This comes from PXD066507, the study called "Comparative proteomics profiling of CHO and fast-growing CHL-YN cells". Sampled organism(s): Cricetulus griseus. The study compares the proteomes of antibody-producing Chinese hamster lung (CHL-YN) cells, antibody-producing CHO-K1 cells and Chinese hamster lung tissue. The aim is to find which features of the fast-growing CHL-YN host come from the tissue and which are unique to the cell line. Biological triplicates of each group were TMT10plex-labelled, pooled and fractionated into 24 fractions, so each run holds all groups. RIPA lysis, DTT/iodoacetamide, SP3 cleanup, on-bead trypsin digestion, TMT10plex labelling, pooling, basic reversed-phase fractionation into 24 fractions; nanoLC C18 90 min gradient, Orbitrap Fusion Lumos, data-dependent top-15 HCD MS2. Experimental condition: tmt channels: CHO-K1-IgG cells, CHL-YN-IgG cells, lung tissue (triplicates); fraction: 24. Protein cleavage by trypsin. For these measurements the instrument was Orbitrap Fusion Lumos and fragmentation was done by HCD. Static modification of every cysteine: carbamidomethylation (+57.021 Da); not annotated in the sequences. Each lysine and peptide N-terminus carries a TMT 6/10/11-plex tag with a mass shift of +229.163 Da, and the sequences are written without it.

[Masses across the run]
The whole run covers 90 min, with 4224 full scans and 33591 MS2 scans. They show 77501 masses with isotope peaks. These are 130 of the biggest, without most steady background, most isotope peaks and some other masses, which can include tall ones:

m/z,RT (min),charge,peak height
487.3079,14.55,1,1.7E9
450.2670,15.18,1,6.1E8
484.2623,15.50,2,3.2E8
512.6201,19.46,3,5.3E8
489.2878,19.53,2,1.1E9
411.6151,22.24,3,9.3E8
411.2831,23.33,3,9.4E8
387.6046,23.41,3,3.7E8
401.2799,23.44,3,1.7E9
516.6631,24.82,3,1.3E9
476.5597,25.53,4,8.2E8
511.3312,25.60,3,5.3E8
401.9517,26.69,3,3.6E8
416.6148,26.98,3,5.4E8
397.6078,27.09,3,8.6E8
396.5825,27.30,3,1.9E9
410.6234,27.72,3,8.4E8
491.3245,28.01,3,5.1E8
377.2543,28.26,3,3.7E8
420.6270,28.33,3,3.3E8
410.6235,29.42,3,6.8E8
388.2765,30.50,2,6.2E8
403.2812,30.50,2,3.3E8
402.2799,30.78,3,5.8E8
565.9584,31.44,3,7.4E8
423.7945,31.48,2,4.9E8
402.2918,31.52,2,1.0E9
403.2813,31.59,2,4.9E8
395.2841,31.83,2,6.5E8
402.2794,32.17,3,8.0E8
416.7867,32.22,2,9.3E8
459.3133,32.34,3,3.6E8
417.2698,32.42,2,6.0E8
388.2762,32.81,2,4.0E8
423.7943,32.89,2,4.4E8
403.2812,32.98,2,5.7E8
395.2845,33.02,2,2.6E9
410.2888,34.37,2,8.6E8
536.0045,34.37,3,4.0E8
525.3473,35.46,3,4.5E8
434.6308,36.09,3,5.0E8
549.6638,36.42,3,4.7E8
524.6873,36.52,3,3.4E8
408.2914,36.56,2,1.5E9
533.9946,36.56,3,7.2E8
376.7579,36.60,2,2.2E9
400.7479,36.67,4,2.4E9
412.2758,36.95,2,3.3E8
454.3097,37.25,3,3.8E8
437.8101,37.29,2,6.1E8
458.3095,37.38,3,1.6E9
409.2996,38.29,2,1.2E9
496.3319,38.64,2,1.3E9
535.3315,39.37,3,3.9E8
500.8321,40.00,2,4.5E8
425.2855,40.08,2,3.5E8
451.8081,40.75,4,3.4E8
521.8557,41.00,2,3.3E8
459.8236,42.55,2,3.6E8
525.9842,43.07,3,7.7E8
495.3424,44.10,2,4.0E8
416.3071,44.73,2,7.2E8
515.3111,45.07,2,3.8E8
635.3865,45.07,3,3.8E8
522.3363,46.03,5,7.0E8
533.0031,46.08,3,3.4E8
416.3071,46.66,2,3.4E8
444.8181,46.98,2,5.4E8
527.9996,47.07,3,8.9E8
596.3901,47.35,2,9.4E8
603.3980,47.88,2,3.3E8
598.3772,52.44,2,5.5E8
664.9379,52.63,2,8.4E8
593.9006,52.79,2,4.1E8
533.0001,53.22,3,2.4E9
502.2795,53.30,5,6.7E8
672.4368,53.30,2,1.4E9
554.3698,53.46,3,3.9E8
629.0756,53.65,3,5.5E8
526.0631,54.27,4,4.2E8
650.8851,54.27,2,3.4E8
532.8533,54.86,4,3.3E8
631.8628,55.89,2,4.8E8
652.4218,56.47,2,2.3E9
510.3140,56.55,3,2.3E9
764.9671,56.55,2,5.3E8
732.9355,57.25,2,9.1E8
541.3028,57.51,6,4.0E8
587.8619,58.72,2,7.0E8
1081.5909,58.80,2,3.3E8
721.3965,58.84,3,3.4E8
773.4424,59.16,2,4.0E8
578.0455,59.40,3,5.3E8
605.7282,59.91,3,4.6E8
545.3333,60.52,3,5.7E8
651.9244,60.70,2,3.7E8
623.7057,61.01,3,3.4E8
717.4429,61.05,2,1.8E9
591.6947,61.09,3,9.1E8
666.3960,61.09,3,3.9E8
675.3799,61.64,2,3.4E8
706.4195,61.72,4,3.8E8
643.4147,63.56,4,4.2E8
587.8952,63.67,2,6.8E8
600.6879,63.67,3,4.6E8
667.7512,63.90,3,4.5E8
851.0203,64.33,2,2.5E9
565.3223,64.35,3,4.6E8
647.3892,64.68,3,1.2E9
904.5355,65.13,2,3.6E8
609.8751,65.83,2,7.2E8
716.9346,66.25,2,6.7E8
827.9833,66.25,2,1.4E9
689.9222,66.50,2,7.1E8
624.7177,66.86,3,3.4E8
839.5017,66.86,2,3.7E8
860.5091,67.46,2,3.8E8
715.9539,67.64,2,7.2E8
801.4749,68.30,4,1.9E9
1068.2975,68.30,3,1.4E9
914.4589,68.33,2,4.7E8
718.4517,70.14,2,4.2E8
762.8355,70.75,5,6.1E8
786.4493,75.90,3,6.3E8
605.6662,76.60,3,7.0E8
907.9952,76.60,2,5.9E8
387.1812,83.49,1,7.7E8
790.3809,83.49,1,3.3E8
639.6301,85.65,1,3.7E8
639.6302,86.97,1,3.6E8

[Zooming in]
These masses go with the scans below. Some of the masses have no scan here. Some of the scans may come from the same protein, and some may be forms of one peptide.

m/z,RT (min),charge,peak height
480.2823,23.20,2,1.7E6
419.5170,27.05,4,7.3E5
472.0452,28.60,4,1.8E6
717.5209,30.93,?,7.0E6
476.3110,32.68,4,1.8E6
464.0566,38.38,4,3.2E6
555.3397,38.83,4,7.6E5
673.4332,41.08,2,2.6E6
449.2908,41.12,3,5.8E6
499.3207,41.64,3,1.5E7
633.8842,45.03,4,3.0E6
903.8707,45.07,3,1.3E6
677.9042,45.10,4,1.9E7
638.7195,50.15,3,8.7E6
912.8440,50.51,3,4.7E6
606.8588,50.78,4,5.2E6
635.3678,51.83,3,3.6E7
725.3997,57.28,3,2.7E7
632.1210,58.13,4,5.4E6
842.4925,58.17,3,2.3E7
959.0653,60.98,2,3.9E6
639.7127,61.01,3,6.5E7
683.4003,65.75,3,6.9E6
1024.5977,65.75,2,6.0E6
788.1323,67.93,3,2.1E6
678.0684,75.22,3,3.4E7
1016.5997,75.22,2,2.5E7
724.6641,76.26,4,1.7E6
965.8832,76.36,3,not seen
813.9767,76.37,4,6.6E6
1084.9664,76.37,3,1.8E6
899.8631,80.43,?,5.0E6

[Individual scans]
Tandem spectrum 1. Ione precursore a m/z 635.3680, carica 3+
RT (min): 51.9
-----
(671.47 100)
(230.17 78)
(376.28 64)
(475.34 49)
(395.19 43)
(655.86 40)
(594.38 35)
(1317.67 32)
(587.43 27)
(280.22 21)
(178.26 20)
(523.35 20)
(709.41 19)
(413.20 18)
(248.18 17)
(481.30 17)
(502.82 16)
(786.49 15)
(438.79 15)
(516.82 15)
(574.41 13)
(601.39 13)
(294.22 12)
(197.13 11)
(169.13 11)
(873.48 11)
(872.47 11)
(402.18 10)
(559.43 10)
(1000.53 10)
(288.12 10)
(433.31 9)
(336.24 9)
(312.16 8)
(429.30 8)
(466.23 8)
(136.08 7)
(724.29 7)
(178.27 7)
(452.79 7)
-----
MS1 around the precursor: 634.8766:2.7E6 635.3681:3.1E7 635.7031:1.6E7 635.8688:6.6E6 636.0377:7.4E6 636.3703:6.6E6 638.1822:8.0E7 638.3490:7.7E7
Fragment matches:
| m/z | ion |
|---|---|
| 376.28 | y1 +K |
| 523.35 | y2 +F |
| 594.38 | y3 +A |
| 709.41 | y4 +D |
| 872.47 | y5 +Y |
| 1000.53 | y7 +GA |
| 1317.67 | y10 +PGY |
| 587.43 | b1 +K |
| 294.22 | b1(2+) |
| 452.79 | b4(2+) +PGY |
| 481.30 | b5(2+) +G |
| 516.82 | b6(2+) +A |
| 655.86 | b8(2+) +YD |
| 559.43 | a1 |
| 136.08 | Imm-Y |
| 230.17 | tag ion |
Potential peptides:
#1 KPGYGAYDAFK	confident, 99%
Protein: Eukaryotic translation initiation factor 2 subunit 1 (Eif2s1, G3H1M4)

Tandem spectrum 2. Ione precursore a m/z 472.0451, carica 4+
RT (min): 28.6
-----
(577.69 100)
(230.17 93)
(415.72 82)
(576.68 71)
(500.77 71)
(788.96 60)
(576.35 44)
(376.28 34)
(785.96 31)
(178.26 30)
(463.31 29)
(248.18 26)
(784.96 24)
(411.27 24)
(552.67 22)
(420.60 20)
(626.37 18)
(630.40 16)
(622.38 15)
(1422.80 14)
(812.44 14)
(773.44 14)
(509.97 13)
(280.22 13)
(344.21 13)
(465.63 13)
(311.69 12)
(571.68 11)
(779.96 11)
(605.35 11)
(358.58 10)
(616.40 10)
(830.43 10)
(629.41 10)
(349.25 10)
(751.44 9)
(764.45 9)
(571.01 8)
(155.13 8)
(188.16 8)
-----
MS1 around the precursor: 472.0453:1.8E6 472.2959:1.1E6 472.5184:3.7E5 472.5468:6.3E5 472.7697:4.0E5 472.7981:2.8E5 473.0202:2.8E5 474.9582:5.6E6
Fragment matches:
| m/z | ion |
|---|---|
| 376.28 | y1 +K |
| 463.31 | y2 +S |
| 626.37 | y3 +Y |
| 812.44 | y5 +GE |
| 358.58 | b3(3+) +KKE |
| 630.40 | b5(2+) +GE |
| 420.60 | b5(3+) |
| 230.17 | tag ion |
Potential peptides:
#1 KKEGEYSK	likely, 75%
#2 another sequence or form	unlikely, 25%
Protein: Large ribosomal subunit protein uL14m (Mrpl14, G3HC89), if the peptide is right

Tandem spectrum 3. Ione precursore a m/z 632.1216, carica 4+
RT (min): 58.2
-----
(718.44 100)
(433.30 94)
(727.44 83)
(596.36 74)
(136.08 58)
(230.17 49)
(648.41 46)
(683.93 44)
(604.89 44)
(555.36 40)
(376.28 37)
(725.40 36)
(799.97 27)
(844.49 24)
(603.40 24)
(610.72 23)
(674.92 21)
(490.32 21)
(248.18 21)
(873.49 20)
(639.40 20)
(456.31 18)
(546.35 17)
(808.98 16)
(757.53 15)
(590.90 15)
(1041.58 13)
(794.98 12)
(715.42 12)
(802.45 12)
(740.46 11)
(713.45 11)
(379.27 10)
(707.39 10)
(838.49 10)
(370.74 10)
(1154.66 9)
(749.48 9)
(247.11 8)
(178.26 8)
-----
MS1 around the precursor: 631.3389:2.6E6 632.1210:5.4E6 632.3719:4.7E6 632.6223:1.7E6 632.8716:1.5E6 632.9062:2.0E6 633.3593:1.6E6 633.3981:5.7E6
Fragment matches:
| m/z | ion |
|---|---|
| 376.28 | y1 +K |
| 433.30 | y2 +G |
| 596.36 | y3 +Y |
| 725.40 | y4 +E |
| 838.49 | y5 +L |
| 757.53 | b3 +GKL |
| 379.27 | b3(2+) |
| 456.31 | b5(2+) +PG |
| 555.36 | b7(2+) +PT |
| 604.89 | b8(2+) +V |
| 648.41 | b9(2+) +S |
| 683.93 | b10(2+) +A |
| 727.44 | b11(2+) +S |
| 808.98 | b12(2+) +Y |
| 844.49 | b13(2+) +A |
| 707.39 | y4-H2O |
| 546.35 | b7-H2O(2+) |
| 639.40 | b9-H2O(2+) |
| 674.92 | b10-H2O(2+) |
| 718.44 | b11-H2O(2+) |
| 799.97 | b12-H2O(2+) |
| 136.08 | Imm-Y |
| 230.17 | tag ion |
Potential peptides:
#1 GKLPGPTVSASYALEYGK	confident, 99%
Protein: Adenine phosphoribosyltransferase (APRT, P47952)

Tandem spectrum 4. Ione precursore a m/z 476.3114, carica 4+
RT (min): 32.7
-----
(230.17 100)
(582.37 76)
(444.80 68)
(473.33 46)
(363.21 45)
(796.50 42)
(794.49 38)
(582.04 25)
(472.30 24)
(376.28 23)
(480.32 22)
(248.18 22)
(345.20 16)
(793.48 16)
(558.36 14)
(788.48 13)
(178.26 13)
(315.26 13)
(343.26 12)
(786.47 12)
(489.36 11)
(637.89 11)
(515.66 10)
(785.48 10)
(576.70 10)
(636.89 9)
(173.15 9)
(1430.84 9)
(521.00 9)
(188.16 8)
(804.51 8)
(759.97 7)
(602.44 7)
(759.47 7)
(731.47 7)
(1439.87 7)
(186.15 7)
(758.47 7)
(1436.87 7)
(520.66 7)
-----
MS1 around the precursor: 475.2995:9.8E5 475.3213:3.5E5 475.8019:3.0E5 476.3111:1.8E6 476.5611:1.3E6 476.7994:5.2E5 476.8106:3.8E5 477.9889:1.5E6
Fragment matches:
| m/z | ion |
|---|---|
| 376.28 | y1 +K |
| 473.33 | y2 +P |
| 480.32 | y4(2+) +KE |
| 520.66 | y7(3+) +QKD |
| 343.26 | b1 +I |
| 472.30 | b4(2+) +QKD |
| 315.26 | a1 |
| 230.17 | tag ion |
| 521.00 | y7(3+) 13C |
Potential peptides:
#1 IQKDKEPK	confident, 98%
Protein: Caldesmon 1 (A0A8C2LVJ0)

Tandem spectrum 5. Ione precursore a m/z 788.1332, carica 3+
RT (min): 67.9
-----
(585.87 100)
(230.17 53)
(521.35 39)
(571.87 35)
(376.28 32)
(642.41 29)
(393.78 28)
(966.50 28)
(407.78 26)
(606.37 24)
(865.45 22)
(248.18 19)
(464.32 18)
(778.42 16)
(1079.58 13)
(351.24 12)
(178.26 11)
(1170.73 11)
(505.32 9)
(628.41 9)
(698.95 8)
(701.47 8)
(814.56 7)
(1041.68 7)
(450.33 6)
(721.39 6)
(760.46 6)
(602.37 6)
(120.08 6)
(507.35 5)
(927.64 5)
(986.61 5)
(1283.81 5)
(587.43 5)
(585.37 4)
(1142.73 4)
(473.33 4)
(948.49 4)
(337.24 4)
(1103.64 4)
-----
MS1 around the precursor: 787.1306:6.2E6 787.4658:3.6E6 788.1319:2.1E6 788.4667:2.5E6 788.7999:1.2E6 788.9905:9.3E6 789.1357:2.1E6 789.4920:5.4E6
Fragment matches:
| m/z | ion |
|---|---|
| 376.28 | y1 +K |
| 505.32 | y2 +E |
| 606.37 | y3 +T |
| 721.39 | y4 +D |
| 778.42 | y5 +G |
| 865.45 | y6 +S |
| 966.50 | y7 +T |
| 1079.58 | y8 +L |
| 587.43 | b1 +K |
| 701.47 | b2 +N |
| 351.24 | b2(2+) |
| 814.56 | b3 +I |
| 407.78 | b3(2+) |
| 927.64 | b4 +I |
| 464.32 | b4(2+) |
| 1041.68 | b5 +N |
| 521.35 | b5(2+) |
| 1170.73 | b6 +E |
| 585.87 | b6(2+) |
| 1283.81 | b7 +L |
| 642.41 | b7(2+) |
| 698.95 | b8(2+) +L |
| 948.49 | y7-H2O |
| 1142.73 | a6 |
| 230.17 | tag ion |
Potential peptides:
#1 KNIINELLTSGDTEK	confident, 99%
Protein: FAST kinase domain-containing protein 2 (Fastkd2, G3HDK4)

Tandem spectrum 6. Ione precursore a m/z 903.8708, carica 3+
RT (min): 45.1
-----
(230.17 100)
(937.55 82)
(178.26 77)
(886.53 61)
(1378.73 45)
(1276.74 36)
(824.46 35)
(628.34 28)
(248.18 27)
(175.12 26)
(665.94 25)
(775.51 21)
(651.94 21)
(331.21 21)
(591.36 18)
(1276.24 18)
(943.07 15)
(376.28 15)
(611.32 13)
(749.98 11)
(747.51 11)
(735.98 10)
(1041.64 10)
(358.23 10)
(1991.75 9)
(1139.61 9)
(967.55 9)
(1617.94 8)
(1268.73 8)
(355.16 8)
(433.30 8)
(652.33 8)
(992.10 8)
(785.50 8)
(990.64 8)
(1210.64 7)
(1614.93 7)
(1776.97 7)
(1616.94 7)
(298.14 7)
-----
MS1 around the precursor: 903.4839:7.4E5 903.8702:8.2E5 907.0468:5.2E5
Fragment matches:
| m/z | ion |
|---|---|
| 175.12 | y1 +R |
| 331.21 | y3 +GV |
| 628.34 | y6 +PAE |
| 824.46 | y8 +PV |
| 937.55 | y9 +L |
| 1139.61 | y11 +SD |
| 1210.64 | y12 +A |
| 1378.73 | y14 +PA |
| 967.55 | y17(2+) +PTK |
| 775.51 | b3 +TSK |
| 665.94 | b6(2+) +PTK |
| 749.98 | b8(2+) +PA |
| 785.50 | b9(2+) +A |
| 886.53 | b11(2+) +SD |
| 943.07 | b12(2+) +L |
| 611.32 | y6-NH3 |
| 747.51 | a3 |
| 298.14 | int(PAE) |
| 355.16 | int(PAEG) |
| 230.17 | tag ion |
Potential peptides:
#1 TSKPTKPAASDLPVPAEGVR at M+1	probable, 90%
Protein: Caldesmon 1 (A0A8C2LVJ0)

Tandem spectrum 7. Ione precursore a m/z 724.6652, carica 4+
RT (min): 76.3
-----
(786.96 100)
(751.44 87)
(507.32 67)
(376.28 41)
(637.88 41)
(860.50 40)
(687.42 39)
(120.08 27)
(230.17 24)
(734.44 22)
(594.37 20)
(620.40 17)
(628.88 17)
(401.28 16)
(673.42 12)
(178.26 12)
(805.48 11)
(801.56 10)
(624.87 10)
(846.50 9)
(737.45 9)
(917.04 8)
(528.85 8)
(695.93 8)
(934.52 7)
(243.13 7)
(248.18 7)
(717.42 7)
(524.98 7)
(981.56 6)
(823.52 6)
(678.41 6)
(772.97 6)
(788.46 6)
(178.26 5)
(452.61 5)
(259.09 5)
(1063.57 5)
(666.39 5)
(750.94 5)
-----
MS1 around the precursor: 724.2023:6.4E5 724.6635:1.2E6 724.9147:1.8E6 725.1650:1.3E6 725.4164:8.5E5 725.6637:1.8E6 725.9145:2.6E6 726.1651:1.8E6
Fragment matches:
| m/z | ion |
|---|---|
| 376.28 | y1 +K |
| 507.32 | y2 +M |
| 620.40 | y3 +L |
| 734.44 | y4 +N |
| 805.48 | y5 +A |
| 934.52 | y6 +E |
| 1063.57 | y7 +E |
| 801.56 | b3 +TLK |
| 401.28 | b3(2+) |
| 528.85 | b6(2+) +PGT |
| 594.37 | b7(2+) +M |
| 637.88 | b8(2+) +S |
| 687.42 | b9(2+) +V |
| 751.44 | b10(2+) +Q |
| 786.96 | b11(2+) +A |
| 860.50 | b12(2+) +F |
| 917.04 | b13(2+) +L |
| 981.56 | b14(2+) +E |
| 717.42 | y4-NH3 |
| 788.46 | y5-NH3 |
| 628.88 | b8-H2O(2+) |
| 678.41 | b9-H2O(2+) |
| 243.13 | int(LE) |
| 259.09 | int(EE) |
| 120.08 | Imm-F |
| 230.17 | tag ion |
Potential peptides:
#1 TLKPGTMSVQAFLEEANLMK	confident, 99%
Protein: Tyrosine-protein kinase (Lyn, A0A9J7GSH6)

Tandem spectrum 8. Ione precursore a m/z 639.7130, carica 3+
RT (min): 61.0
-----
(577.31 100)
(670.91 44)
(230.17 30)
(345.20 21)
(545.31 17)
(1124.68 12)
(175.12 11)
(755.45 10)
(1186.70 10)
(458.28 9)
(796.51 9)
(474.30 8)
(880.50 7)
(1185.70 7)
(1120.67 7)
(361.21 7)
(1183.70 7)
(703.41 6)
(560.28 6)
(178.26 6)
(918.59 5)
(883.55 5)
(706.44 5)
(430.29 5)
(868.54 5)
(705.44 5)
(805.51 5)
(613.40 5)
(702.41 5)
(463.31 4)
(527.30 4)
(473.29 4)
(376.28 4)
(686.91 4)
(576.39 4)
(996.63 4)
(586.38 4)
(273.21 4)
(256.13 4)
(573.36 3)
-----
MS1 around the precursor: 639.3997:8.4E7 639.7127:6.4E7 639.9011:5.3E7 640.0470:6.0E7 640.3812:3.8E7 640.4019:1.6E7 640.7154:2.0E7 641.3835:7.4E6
Fragment matches:
| m/z | ion |
|---|---|
| 175.12 | y1 +R |
| 577.31 | y5 |
| 686.91 | y10(2+) |
| 345.20 | b1 +D |
| 458.28 | b2 +I |
| 545.31 | b3 +S |
| 755.45 | b5 +PL |
| 868.54 | b6 +L |
| 613.40 | b7(2+) +K |
| 670.91 | b8(2+) +D |
| 560.28 | y5-NH3 |
| 527.30 | b3-H2O |
| 430.29 | a2 |
| 256.13 | int(PAS) |
| 473.29 | int(KD) |
| 586.38 | int(LKD) |
| 796.51 | int(PLLKD) |
| 230.17 | tag ion |
Potential peptides:
#1 DISPLLKDPASFR	confident, 99%
Protein: Adenine phosphoribosyltransferase (APRT, P47952)

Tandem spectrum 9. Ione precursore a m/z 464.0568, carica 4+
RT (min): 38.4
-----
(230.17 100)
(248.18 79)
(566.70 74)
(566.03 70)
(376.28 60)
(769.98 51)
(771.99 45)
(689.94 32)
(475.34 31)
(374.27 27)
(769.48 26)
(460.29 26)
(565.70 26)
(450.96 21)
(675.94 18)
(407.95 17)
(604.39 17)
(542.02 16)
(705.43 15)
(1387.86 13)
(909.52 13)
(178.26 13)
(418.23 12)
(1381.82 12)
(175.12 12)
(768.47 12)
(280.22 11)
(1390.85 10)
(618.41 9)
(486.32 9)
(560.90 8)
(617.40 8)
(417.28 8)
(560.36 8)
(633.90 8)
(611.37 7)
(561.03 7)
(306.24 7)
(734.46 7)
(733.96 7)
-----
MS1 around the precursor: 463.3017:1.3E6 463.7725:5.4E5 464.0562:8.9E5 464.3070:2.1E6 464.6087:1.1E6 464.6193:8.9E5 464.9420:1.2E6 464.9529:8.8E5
Fragment matches:
| m/z | ion |
|---|---|
| 376.28 | y1 +K |
| 475.34 | y2 +V |
| 604.39 | y3 +E |
| 705.43 | y4 +T |
| 909.52 | y6 +GF |
| 633.90 | y7(2+) +K |
| 417.28 | b5(3+) |
| 689.94 | b6(2+) +E |
| 460.29 | b6(3+) |
| 618.41 | parent(3+) |
| 230.17 | tag ion |
Potential peptides:
#1 KKGFTEVK	confident, 99%
Protein: Caldesmon 1 (A0A8C2LVJ0)

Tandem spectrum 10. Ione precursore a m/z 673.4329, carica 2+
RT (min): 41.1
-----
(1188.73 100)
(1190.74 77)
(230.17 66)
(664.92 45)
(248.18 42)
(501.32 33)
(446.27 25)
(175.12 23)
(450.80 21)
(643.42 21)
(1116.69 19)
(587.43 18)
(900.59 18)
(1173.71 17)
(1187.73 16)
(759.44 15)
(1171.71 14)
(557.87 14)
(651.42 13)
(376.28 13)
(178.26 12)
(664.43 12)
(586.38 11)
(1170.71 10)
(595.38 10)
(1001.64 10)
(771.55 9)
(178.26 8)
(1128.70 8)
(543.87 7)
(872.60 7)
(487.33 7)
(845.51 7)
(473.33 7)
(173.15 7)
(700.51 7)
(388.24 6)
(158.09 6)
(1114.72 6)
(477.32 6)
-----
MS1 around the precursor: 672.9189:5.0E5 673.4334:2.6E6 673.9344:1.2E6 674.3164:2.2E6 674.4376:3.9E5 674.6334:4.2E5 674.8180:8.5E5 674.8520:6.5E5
Fragment matches:
| m/z | ion |
|---|---|
| 175.12 | y1 +R |
| 446.27 | y4 +TLG |
| 759.44 | y7 +LAE |
| 587.43 | b1 +K |
| 700.51 | b2 +L |
| 771.55 | b3 +A |
| 900.59 | b4 +E |
| 450.80 | b4(2+) |
| 1001.64 | b5 +T |
| 501.32 | b5(2+) |
| 1114.72 | b6 +L |
| 557.87 | b6(2+) |
| 586.38 | b7(2+) +G |
| 158.09 | y1-NH3 |
| 872.60 | a4 |
| 664.43 | parent-H2O(2+) |
| 664.92 | parent-NH3(2+) |
| 230.17 | tag ion |
Potential peptides:
#1 KLAETLGR	confident, 99%
Protein: LIM and senescent cell antigen-like-containing domain protein (I79_010647, G3HJ13)

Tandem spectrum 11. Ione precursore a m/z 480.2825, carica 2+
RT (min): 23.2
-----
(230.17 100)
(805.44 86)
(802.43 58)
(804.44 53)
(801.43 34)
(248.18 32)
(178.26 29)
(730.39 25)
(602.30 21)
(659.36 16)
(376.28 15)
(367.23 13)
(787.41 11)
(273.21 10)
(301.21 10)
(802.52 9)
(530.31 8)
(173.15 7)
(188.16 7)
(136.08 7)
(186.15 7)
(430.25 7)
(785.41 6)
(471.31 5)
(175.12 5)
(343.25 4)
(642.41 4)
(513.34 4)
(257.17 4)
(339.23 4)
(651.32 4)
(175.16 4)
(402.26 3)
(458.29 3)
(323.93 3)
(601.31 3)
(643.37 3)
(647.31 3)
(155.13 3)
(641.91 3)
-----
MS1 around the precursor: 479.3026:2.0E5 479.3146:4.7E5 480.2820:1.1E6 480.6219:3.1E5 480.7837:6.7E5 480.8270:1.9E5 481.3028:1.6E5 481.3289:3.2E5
Fragment matches: nothing assigned
Potential peptides: unassigned

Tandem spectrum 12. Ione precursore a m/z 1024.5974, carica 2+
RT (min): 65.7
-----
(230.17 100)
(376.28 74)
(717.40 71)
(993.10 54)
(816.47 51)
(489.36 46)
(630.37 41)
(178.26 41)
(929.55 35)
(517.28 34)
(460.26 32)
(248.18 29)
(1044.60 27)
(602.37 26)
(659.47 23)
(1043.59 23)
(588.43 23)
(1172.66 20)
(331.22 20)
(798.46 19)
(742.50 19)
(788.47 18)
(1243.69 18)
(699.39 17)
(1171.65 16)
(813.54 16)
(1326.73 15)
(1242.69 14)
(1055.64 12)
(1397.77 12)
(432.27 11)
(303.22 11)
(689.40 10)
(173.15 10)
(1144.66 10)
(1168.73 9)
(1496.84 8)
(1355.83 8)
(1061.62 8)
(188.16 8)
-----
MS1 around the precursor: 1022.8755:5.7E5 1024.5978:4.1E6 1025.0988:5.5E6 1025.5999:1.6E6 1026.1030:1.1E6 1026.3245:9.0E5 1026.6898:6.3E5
Fragment matches:
| m/z | ion |
|---|---|
| 376.28 | y1 +K |
| 489.36 | y2 +I |
| 588.43 | y3 +V |
| 659.47 | y4 +A |
| 331.22 | b1 +T |
| 460.26 | b2 +E |
| 517.28 | b3 +G |
| 630.37 | b4 +L |
| 717.40 | b5 +S |
| 816.47 | b6 +V |
| 929.55 | b7 +L |
| 1043.59 | b8 +N |
| 1171.65 | b9 +Q |
| 1242.69 | b10 +A |
| 742.50 | y5-CH4SO |
| 813.54 | y6-CH4SO |
| 1055.64 | y8-CH4SO |
| 1168.73 | y9-CH4SO |
| 699.39 | b5-H2O |
| 798.46 | b6-H2O |
| 303.22 | a1 |
| 432.27 | a2 |
| 602.37 | a4 |
| 689.40 | a5 |
| 788.47 | a6 |
| 230.17 | tag ion |
| 1044.60 | b8 13C |
| 1172.66 | b9 13C |
| 1243.69 | b10 13C |
Potential peptides:
#1 TEGLSVLNQAM[Oxidation]AVIK	confident, 99%
Protein: Eukaryotic translation initiation factor 2 subunit 1 (Eif2s1, G3H1M4)

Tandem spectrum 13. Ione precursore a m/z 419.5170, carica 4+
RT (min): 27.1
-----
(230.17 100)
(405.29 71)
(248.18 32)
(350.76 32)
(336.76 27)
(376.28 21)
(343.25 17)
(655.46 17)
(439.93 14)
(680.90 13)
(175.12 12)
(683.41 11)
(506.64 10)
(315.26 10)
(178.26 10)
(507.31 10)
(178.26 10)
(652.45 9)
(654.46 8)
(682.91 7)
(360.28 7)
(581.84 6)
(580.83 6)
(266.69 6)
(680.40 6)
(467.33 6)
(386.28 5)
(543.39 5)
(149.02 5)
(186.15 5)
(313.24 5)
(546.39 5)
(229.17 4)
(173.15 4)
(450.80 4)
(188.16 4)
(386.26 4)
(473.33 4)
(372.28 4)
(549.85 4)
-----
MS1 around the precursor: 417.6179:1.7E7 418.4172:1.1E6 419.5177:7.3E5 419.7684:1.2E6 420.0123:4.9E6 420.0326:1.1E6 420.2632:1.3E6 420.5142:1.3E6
Fragment matches:
| m/z | ion |
|---|---|
| 376.28 | y1 +K |
| 266.69 | y2(2+) +R |
| 343.25 | b1 +I |
| 350.76 | b2(2+) +K |
| 386.28 | b3(2+) +A |
| 450.80 | b4(2+) +E |
| 315.26 | a1 |
| 230.17 | tag ion |
Potential peptides:
#1 IKAEQDRK	probable, 90%
Protein: Caldesmon 1 (A0A8C2LVJ0)

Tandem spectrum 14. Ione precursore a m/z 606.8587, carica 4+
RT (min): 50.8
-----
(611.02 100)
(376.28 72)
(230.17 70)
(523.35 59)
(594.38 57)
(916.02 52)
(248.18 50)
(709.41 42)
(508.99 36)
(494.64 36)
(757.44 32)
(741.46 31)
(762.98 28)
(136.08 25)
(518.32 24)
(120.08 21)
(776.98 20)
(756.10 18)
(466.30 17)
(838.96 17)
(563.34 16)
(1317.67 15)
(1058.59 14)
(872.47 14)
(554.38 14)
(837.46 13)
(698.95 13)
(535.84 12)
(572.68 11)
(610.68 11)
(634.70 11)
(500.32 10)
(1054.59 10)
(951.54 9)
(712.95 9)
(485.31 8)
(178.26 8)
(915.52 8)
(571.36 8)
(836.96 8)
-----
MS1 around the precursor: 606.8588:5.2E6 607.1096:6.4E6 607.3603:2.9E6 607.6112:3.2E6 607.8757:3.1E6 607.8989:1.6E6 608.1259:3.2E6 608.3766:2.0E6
Compared with scan 1, this peptide measures about 520.32 Da heavier. Recurring here: that scan's y1, y2, y3, y4, y5 and y10. Moved by the same mass, divided by the ion's charge: scan 1's b1(2+) to 554.38 (b3(2+) here), b4(2+) to 712.95 (b6(2+) here), b5(2+) to 741.46 (b7(2+) here), b6(2+) to 776.98 (b8(2+) here), b8(2+) to 916.02 (b10(2+) here).
Fragment matches:
| m/z | ion |
|---|---|
| 376.28 | y1 +K |
| 523.35 | y2 +F |
| 594.38 | y3 +A |
| 709.41 | y4 +D |
| 872.47 | y5 +Y |
| 1317.67 | y10 |
| 554.38 | b3(2+) +YKK |
| 712.95 | b6(2+) +PGY |
| 741.46 | b7(2+) +G |
| 494.64 | b7(3+) |
| 776.98 | b8(2+) +A |
| 518.32 | b8(3+) |
| 572.68 | b9(3+) +Y |
| 916.02 | b10(2+) +D |
| 611.02 | b10(3+) |
| 951.54 | b11(2+) +A |
| 634.70 | b11(3+) |
| 120.08 | Imm-F |
| 136.08 | Imm-Y |
| 230.17 | tag ion |
Potential peptides:
#1 YKKPGYGAYDAFK	confident, 99%
Protein: Eukaryotic translation initiation factor 2 subunit 1 (Eif2s1, G3H1M4)

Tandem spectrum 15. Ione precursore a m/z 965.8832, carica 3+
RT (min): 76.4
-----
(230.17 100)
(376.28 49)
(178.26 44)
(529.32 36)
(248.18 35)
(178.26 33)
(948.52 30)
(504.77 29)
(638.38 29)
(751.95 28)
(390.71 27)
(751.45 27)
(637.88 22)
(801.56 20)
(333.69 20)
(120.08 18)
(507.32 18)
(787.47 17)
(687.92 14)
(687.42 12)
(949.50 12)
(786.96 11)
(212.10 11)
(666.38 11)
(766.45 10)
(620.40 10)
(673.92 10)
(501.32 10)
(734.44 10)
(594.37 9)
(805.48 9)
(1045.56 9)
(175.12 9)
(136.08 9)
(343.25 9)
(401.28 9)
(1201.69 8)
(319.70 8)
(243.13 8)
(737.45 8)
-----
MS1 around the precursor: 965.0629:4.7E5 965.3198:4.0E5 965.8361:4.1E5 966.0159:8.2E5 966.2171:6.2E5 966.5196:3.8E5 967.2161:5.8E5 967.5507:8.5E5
The same neutral mass as scan 7, in a different charge state and at about the same time. Shared peaks include scan 7's b9(2+), b10(2+), b11(2+), y1, y2, y3, y4 and y5.
Fragment matches:
| m/z | ion |
|---|---|
| 376.28 | y1 +K |
| 507.32 | y2 +M |
| 620.40 | y3 +L |
| 734.44 | y4 +N |
| 805.48 | y5 +A |
| 801.56 | b3 +TLK |
| 401.28 | b3(2+) |
| 594.37 | b7(2+) |
| 637.88 | b8(2+) +S |
| 687.42 | b9(2+) +V |
| 751.45 | b10(2+) +Q |
| 786.96 | b11(2+) +A |
| 1045.56 | y7-H2O |
| 120.08 | Imm-F |
| 230.17 | tag ion |
| 638.38 | b8(2+) 13C |
| 687.92 | b9(2+) 13C |
| 751.95 | b10(2+) 13C |
| 787.47 | b11(2+) 13C |
Potential peptides:
#1 TLKPGTMSVQAFLEEANLMK	confident, 99%
Protein: Tyrosine-protein kinase (Lyn, A0A9J7GSH6)

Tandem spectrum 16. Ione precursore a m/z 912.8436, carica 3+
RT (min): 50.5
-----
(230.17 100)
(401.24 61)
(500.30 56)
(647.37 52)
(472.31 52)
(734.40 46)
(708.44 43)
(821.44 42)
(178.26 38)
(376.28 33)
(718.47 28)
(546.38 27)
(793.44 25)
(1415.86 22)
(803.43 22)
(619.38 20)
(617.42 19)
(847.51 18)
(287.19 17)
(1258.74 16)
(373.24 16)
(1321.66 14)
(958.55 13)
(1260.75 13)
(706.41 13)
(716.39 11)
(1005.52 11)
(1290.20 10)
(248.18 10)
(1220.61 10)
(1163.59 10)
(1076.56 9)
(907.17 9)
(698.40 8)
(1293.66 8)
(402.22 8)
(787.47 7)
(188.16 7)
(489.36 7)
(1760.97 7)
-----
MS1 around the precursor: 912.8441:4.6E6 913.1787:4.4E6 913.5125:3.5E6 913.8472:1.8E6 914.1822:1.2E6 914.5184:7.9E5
Fragment matches:
| m/z | ion |
|---|---|
| 376.28 | y1 +K |
| 489.36 | y2 +L |
| 546.38 | y3 +G |
| 617.42 | y4 +A |
| 718.47 | y5 +T |
| 847.51 | y6 +E |
| 1415.86 | y9 +PNK |
| 708.44 | y9(2+) |
| 787.47 | y11(2+) +GT |
| 958.55 | y15(2+) |
| 287.19 | b1 +G |
| 401.24 | b2 +N |
| 500.30 | b3 +V |
| 647.37 | b4 +F |
| 734.40 | b5 +S |
| 821.44 | b6 +S |
| 1005.52 | b8 +PS |
| 1076.56 | b9 +A |
| 1163.59 | b10 +S |
| 1220.61 | b11 +G |
| 1321.66 | b12 +T |
| 716.39 | b5-H2O |
| 803.43 | b6-H2O |
| 373.24 | a2 |
| 472.31 | a3 |
| 619.38 | a4 |
| 706.41 | a5 |
| 793.44 | a6 |
| 1293.66 | a12 |
| 907.17 | parent-NH3(3+) |
| 698.40 | int(PNKE) |
| 230.17 | tag ion |
Potential peptides:
#1 GNVFSSPSASGTPNKETAGLK	confident, 99%
Protein: Caldesmon 1 (A0A8C2LVJ0)

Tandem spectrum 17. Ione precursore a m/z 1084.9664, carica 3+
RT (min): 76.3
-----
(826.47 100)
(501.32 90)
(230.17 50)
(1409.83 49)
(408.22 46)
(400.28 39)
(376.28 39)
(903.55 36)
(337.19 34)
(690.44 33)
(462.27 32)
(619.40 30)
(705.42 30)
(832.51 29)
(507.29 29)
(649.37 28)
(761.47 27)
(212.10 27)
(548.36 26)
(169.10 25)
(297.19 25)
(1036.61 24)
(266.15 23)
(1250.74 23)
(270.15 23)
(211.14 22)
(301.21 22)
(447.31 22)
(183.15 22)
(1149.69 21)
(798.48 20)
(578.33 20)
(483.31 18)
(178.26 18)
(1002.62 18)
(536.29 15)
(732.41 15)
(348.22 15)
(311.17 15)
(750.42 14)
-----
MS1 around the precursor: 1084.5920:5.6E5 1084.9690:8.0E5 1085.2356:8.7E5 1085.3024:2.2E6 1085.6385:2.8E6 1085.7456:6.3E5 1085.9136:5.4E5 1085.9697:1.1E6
Fragment matches:
| m/z | ion |
|---|---|
| 376.28 | y1 +K |
| 447.31 | y2 +A |
| 548.36 | y3 +T |
| 619.40 | y4 +A |
| 690.44 | y5 +A |
| 761.47 | y6 +A |
| 832.51 | y7 +A |
| 903.55 | y8 +A |
| 1002.62 | y9 +V |
| 1409.83 | y14 |
| 705.42 | y14(2+) |
| 301.21 | b1 +A |
| 400.28 | b2 +V |
| 501.32 | b3 +T |
| 826.47 | b6 +PPM |
| 1036.61 | b8 +PL |
| 1149.69 | b9 +L |
| 1250.74 | b10 +T |
| 483.31 | b3-H2O |
| 798.48 | a6 |
| 169.10 | int(PA) |
| 183.15 | int(PL-CO) |
| 211.14 | int(PL) |
| 212.10 | int(PGG) |
| 266.15 | int(PPA) |
| 270.15 | int(TPA) |
| 311.17 | int(PAAA) |
| 337.19 | int(PPAA) |
| 408.22 | int(PPAAA) |
| 507.29 | int(PPAAAV) |
| 536.29 | int(PPMPL) |
| 649.37 | int(PPMPLL) |
| 230.17 | tag ion |
Potential peptides:
#1 AVTPPMPLLTPATPGGLPPAAAVAAAAATAK	confident, 99%
Protein: Poly(U)-binding-splicing factor PUF60 (Puf60, A0A8C2MFY3)

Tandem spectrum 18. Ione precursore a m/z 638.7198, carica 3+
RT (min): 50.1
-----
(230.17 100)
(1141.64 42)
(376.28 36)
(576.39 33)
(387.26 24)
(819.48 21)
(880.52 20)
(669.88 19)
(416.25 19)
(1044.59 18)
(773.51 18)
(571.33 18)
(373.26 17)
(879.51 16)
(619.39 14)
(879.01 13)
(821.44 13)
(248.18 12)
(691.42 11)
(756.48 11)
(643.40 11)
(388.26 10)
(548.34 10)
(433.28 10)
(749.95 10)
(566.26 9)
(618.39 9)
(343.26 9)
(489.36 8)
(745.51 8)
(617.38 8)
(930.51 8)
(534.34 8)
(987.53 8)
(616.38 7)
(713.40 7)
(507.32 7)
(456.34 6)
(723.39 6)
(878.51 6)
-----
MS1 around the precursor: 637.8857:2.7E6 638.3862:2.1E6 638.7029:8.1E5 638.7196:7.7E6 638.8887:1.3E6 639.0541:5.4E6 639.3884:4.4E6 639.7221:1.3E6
Fragment matches:
| m/z | ion |
|---|---|
| 376.28 | y1 +K |
| 489.36 | y2 +I |
| 576.39 | y3 +S |
| 691.42 | y4 +D |
| 819.48 | y6 +GA |
| 1044.59 | y8 +PQ |
| 1141.64 | y9 +P |
| 571.33 | y9(2+) |
| 749.95 | y10(2+) +K |
| 416.25 | b1 +W |
| 773.51 | b2 +K |
| 387.26 | b2(2+) |
| 548.34 | b5(2+) +PPQ |
| 669.88 | b8(2+) +GAD |
| 713.40 | b9(2+) +S |
| 930.51 | y7-NH3 |
| 756.48 | b2-NH3 |
| 388.26 | a1 |
| 745.51 | a2 |
| 566.26 | int(PPQGAD) |
| 230.17 | tag ion |
Potential peptides:
#1 WKPPQGADSIK	confident, 99%
Protein: Poly(U)-binding-splicing factor PUF60 (Puf60, A0A8C2MFY3)

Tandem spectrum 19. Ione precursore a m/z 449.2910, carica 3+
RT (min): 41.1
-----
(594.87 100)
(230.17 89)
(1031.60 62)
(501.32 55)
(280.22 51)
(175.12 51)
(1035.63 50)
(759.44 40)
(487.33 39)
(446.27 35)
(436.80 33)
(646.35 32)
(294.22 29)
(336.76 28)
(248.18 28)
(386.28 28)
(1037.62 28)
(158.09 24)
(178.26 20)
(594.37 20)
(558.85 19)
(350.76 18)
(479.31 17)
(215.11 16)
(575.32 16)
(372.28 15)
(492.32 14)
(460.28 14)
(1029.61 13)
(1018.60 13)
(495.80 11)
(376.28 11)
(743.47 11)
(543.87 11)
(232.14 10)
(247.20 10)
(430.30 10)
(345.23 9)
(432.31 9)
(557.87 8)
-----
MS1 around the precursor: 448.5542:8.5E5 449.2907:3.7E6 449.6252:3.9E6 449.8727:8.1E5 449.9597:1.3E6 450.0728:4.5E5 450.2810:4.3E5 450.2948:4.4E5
The same neutral mass as scan 10, in a different charge state and at about the same time. The peaks in common include scan 10's b5(2+), b6(2+), y1, y4 and y7.
Fragment matches:
| m/z | ion |
|---|---|
| 175.12 | y1 +R |
| 232.14 | y2 +G |
| 345.23 | y3 +L |
| 446.27 | y4 +T |
| 575.32 | y5 +E |
| 646.35 | y6 +A |
| 759.44 | y7 +L |
| 294.22 | b1(2+) +K |
| 350.76 | b2(2+) +L |
| 386.28 | b3(2+) +A |
| 501.32 | b5(2+) +ET |
| 557.87 | b6(2+) +L |
| 158.09 | y1-NH3 |
| 215.11 | y2-NH3 |
| 492.32 | b5-H2O(2+) |
| 230.17 | tag ion |
Potential peptides:
#1 KLAETLGR	confident, 99%
Protein: LIM and senescent cell antigen-like-containing domain protein (I79_010647, G3HJ13)

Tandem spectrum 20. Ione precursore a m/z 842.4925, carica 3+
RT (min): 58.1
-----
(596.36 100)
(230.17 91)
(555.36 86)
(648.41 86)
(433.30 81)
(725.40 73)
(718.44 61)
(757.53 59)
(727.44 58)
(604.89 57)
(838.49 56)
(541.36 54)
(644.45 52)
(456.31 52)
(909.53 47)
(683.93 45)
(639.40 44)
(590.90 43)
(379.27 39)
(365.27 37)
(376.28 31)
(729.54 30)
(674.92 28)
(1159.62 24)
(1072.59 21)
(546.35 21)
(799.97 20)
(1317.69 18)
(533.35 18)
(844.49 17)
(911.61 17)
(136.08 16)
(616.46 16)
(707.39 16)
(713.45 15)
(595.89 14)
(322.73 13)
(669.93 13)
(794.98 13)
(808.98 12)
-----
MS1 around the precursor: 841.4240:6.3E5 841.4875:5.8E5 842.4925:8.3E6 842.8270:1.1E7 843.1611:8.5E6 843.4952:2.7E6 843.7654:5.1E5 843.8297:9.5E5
The same neutral mass as scan 3, at another charge and at about the same time. The peaks in common include scan 3's b11(2+), b12(2+), b13(2+), y1, y2, y3, y4 and y5.
Fragment matches:
| m/z | ion |
|---|---|
| 376.28 | y1 +K |
| 433.30 | y2 +G |
| 596.36 | y3 +Y |
| 725.40 | y4 +E |
| 838.49 | y5 +L |
| 909.53 | y6 +A |
| 1072.59 | y7 +Y |
| 1159.62 | y8 +S |
| 1317.69 | y10 +SA |
| 644.45 | b2 +GK |
| 322.73 | b2(2+) |
| 757.53 | b3 +L |
| 379.27 | b3(2+) |
| 911.61 | b5 +PG |
| 456.31 | b5(2+) |
| 555.36 | b7(2+) +PT |
| 604.89 | b8(2+) +V |
| 648.41 | b9(2+) +S |
| 683.93 | b10(2+) +A |
| 727.44 | b11(2+) +S |
| 808.98 | b12(2+) +Y |
| 844.49 | b13(2+) +A |
| 707.39 | y4-H2O |
| 546.35 | b7-H2O(2+) |
| 595.89 | b8-H2O(2+) |
| 639.40 | b9-H2O(2+) |
| 674.92 | b10-H2O(2+) |
| 718.44 | b11-H2O(2+) |
| 799.97 | b12-H2O(2+) |
| 616.46 | a2 |
| 729.54 | a3 |
| 136.08 | Imm-Y |
| 230.17 | tag ion |
Potential peptides:
#1 GKLPGPTVSASYALEYGK	confident, 99%
Protein: Adenine phosphoribosyltransferase (APRT, P47952)

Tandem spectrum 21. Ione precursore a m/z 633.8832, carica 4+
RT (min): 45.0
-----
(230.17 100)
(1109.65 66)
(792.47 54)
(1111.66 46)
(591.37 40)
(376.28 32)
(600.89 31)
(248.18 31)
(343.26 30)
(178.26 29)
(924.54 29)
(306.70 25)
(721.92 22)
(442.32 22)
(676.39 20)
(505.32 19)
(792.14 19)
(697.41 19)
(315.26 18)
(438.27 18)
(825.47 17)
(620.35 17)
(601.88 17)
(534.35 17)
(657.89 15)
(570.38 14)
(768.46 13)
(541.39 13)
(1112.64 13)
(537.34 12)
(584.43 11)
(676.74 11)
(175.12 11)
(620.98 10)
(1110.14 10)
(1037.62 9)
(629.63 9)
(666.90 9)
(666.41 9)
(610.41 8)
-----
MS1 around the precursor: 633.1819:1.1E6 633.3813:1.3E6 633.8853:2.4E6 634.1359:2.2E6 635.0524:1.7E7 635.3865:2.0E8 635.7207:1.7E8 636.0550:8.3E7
Fragment matches:
| m/z | ion |
|---|---|
| 376.28 | y1 +K |
| 505.32 | y2 +E |
| 620.35 | y3 +D |
| 666.90 | y7(2+) |
| 343.26 | b1 +L |
| 657.89 | b9(2+) |
| 721.92 | b10(2+) +Q |
| 676.74 | b13(3+) +IKD |
| 537.34 | y5-NH3(2+) |
| 315.26 | a1 |
| 629.63 | parent-NH3(4+) |
| 230.17 | tag ion |
Potential peptides:
#1 LKGGSLGENQIKDEK	confident, 99%
Protein: a variant or close relative of Caldesmon 1 (A0A8C2LVJ0)

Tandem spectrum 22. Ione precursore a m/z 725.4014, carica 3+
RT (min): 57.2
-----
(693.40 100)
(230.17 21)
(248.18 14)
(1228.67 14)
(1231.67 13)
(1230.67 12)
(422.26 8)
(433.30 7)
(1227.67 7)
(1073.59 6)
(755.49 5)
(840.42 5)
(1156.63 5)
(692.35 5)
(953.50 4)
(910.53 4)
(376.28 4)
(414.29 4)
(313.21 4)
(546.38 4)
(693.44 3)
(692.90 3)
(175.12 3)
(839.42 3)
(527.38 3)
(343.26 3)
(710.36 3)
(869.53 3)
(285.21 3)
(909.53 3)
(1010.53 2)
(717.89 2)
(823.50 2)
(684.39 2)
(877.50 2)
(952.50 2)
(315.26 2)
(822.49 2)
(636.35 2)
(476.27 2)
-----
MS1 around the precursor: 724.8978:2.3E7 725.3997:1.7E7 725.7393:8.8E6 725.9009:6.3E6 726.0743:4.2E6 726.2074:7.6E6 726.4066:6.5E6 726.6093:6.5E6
Fragment matches: nothing assigned
Potential peptides: unidentified

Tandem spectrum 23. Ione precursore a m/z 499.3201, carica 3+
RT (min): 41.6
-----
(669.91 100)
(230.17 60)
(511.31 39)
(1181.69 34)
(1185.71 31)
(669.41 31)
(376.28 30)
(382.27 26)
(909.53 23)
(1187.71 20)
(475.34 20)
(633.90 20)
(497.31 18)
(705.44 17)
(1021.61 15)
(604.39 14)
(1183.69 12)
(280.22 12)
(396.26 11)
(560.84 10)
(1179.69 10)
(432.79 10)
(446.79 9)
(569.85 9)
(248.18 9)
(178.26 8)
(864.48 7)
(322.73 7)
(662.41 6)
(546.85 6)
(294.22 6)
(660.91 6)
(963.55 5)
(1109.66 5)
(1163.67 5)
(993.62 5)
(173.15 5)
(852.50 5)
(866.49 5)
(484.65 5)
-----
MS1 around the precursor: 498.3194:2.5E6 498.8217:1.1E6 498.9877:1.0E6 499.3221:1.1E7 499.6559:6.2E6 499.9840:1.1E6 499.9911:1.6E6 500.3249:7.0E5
Against scan 9, this peptide measures about 357.26 Da lighter. Recurring here: that scan's y1, y2, y3, y4 and y6. Moved by the same mass, divided by the ion's charge: that scan's b6(2+) to 511.31 (b5(2+) here).
Fragment matches:
| m/z | ion |
|---|---|
| 376.28 | y1 +K |
| 475.34 | y2 +V |
| 604.39 | y3 +E |
| 705.44 | y4 +T |
| 852.50 | y5 +F |
| 909.53 | y6 +G |
| 294.22 | b1(2+) +K |
| 322.73 | b2(2+) +G |
| 396.26 | b3(2+) +F |
| 446.79 | b4(2+) +T |
| 1021.61 | b5 +E |
| 511.31 | b5(2+) |
| 560.84 | b6(2+) +V |
| 993.62 | a5 |
| 230.17 | tag ion |
Potential peptides:
#1 KGFTEVK	confident, 99%
Protein: Caldesmon 1 (A0A8C2LVJ0)

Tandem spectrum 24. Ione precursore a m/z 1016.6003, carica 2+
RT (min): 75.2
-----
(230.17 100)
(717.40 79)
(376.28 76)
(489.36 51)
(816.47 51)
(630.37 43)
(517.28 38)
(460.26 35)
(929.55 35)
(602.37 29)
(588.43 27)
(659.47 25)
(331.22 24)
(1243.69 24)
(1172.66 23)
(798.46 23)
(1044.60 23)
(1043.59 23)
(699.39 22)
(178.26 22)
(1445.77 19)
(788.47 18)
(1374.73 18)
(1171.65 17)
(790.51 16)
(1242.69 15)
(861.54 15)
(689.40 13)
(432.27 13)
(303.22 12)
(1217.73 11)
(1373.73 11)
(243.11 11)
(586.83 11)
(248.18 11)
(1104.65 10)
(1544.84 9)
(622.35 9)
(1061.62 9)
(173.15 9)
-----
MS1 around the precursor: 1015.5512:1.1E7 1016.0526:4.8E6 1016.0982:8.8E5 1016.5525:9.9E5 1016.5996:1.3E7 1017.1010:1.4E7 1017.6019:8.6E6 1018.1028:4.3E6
Against scan 12, this peptide measures about 15.99 Da lighter. Recurring here: that scan's b7, b8, b9, b10, y1, y2, y3 and y4.
Fragment matches:
| m/z | ion |
|---|---|
| 376.28 | y1 +K |
| 489.36 | y2 +I |
| 588.43 | y3 +V |
| 659.47 | y4 +A |
| 790.51 | y5 +M |
| 861.54 | y6 +A |
| 331.22 | b1 +T |
| 460.26 | b2 +E |
| 517.28 | b3 +G |
| 630.37 | b4 +L |
| 717.40 | b5 +S |
| 816.47 | b6 +V |
| 929.55 | b7 +L |
| 1043.59 | b8 +N |
| 1171.65 | b9 +Q |
| 1242.69 | b10 +A |
| 1373.73 | b11 +M |
| 699.39 | b5-H2O |
| 798.46 | b6-H2O |
| 303.22 | a1 |
| 432.27 | a2 |
| 602.37 | a4 |
| 689.40 | a5 |
| 788.47 | a6 |
| 243.11 | int(NQ) |
| 230.17 | tag ion |
| 1044.60 | b8 13C |
| 1172.66 | b9 13C |
| 1374.73 | b11 13C |
Potential peptides:
#1 TEGLSVLNQAMAVIK	confident, 99%
Protein: Eukaryotic translation initiation factor 2 subunit 1 (Eif2s1, G3H1M4)

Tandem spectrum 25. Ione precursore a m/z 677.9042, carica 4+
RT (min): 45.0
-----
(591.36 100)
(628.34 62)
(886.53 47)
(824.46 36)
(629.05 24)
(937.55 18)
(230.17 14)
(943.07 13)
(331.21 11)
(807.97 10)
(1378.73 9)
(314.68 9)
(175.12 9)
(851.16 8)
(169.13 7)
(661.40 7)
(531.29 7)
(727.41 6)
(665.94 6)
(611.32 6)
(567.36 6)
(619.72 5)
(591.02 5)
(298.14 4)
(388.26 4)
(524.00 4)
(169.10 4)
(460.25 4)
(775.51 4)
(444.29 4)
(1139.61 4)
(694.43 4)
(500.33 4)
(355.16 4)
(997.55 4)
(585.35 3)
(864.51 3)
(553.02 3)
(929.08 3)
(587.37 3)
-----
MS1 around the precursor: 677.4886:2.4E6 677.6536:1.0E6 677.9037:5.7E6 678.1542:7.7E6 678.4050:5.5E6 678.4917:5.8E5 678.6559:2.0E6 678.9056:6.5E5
Fragment matches:
| m/z | ion |
|---|---|
| 175.12 | y1 +R |
| 331.21 | y3 +GV |
| 460.25 | y4 +E |
| 531.29 | y5 +A |
| 628.34 | y6 +P |
| 314.68 | y6(2+) |
| 727.41 | y7 +V |
| 824.46 | y8 +P |
| 937.55 | y9 +L |
| 1139.61 | y11 +SD |
| 1378.73 | y14 +PAA |
| 775.51 | b3 +TSK |
| 388.26 | b3(2+) |
| 665.94 | b6(2+) +PTK |
| 444.29 | b6(3+) |
| 500.33 | b8(3+) +PA |
| 524.00 | b9(3+) +A |
| 553.02 | b10(3+) +S |
| 886.53 | b11(2+) +D |
| 591.36 | b11(3+) |
| 943.07 | b12(2+) +L |
| 629.05 | b12(3+) |
| 661.40 | b13(3+) +P |
| 694.43 | b14(3+) +V |
| 611.32 | y6-NH3 |
| 169.10 | int(PA) |
| 298.14 | int(PAE) |
| 355.16 | int(PAEG) |
| 230.17 | tag ion |
Potential peptides:
#1 TSKPTKPAASDLPVPAEGVR	confident, 99%
Protein: Caldesmon 1 (A0A8C2LVJ0)

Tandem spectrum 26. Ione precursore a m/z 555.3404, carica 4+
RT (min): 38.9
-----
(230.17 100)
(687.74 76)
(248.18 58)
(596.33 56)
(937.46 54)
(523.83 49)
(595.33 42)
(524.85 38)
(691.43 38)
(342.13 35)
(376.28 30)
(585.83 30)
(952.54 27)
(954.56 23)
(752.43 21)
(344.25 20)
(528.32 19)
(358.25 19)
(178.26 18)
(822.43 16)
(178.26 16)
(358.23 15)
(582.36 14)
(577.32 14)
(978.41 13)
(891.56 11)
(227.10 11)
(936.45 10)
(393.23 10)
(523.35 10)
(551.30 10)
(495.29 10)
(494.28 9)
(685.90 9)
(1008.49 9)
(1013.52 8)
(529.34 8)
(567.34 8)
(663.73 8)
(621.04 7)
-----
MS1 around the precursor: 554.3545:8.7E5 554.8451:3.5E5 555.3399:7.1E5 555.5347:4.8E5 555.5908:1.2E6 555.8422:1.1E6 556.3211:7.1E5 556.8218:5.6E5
Fragment matches:
| m/z | ion |
|---|---|
| 376.28 | y1 +K |
| 523.35 | y2 +F |
| 691.43 | y4 +PA |
| 524.85 | y5(2+) +K |
| 582.36 | y6(2+) +D |
| 752.43 | y9(2+) +PQD |
| 621.04 | y10(3+) +K |
| 358.23 | b1 +Q |
| 358.25 | b2(2+) +K |
| 528.32 | b5(2+) +PQD |
| 585.83 | b6(2+) +D |
| 577.32 | b6-NH3(2+) |
| 230.17 | tag ion |
Potential peptides:
#1 QKPQDDKPAFK	confident, 99%
Protein: Caldesmon 1 (A0A8C2LVJ0)

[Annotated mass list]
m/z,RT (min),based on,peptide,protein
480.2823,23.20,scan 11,unknown,-
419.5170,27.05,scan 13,IKAEQDRK,Caldesmon 1 (A0A8C2LVJ0)
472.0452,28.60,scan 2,KKEGEYSK (uncertain),"Mrpl14, if the peptide is right"
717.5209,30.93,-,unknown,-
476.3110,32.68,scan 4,IQKDKEPK,Caldesmon 1 (A0A8C2LVJ0)
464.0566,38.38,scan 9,KKGFTEVK,Caldesmon 1 (A0A8C2LVJ0)
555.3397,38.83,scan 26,QKPQDDKPAFK,Caldesmon 1 (A0A8C2LVJ0)
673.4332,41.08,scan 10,KLAETLGR,LIM and senescent cell antigen-like-containing domain protein (G3HJ13)
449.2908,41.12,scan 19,KLAETLGR,LIM and senescent cell antigen-like-containing domain protein (G3HJ13)
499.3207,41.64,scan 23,KGFTEVK,Caldesmon 1 (A0A8C2LVJ0)
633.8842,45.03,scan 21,LKGGSLGENQIKDEK,a variant or close relative of Caldesmon 1 (A0A8C2LVJ0)
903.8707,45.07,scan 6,TSKPTKPAASDLPVPAEGVR at M+1,Caldesmon 1 (A0A8C2LVJ0)
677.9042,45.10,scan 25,TSKPTKPAASDLPVPAEGVR,Caldesmon 1 (A0A8C2LVJ0)
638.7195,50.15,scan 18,WKPPQGADSIK,Puf60
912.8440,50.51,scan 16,GNVFSSPSASGTPNKETAGLK,Caldesmon 1 (A0A8C2LVJ0)
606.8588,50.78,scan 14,YKKPGYGAYDAFK,Eif2s1
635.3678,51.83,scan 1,KPGYGAYDAFK,Eif2s1
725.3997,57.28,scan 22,unknown,-
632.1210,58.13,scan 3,GKLPGPTVSASYALEYGK,APRT
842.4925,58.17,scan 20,GKLPGPTVSASYALEYGK,APRT
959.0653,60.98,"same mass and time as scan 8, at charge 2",DISPLLKDPASFR,APRT
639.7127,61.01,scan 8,DISPLLKDPASFR,APRT
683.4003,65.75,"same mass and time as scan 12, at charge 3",TEGLSVLNQAM[Oxidation]AVIK,Eif2s1
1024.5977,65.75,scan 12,TEGLSVLNQAM[Oxidation]AVIK,Eif2s1
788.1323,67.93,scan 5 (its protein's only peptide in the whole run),KNIINELLTSGDTEK,Fastkd2 (rests on one peptide)
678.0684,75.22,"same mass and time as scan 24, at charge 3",TEGLSVLNQAMAVIK,Eif2s1
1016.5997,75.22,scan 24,TEGLSVLNQAMAVIK,Eif2s1
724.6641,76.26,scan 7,TLKPGTMSVQAFLEEANLMK,Lyn
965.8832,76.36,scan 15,TLKPGTMSVQAFLEEANLMK,Lyn
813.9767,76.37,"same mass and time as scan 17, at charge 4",AVTPPMPLLTPATPGGLPPAAAVAAAAATAK,Puf60
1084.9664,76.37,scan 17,AVTPPMPLLTPATPGGLPPAAAVAAAAATAK,Puf60
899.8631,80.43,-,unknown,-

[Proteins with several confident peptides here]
- Scans 1, 12, 14 and 24: 3 peptides of Eukaryotic translation initiation factor 2 subunit 1 (Eif2s1, G3H1M4). These scans cover residues 142-154 and 245-259 of its 315 residues.
- Scans 3, 8 and 20: 2 peptides of Adenine phosphoribosyltransferase (APRT, P47952). These scans cover residues 28-40 and 90-107 of its 180 residues.
- Scans 4, 6, 9, 13, 16, 21, 23, 25 and 26: 8 peptides of Caldesmon 1 (A0A8C2LVJ0) or of its close relatives.
- Scans 17 and 18: 2 peptides of Poly(U)-binding-splicing factor PUF60 (Puf60, A0A8C2MFY3). These scans cover residues 38-48 and 307-337 of its 564 residues.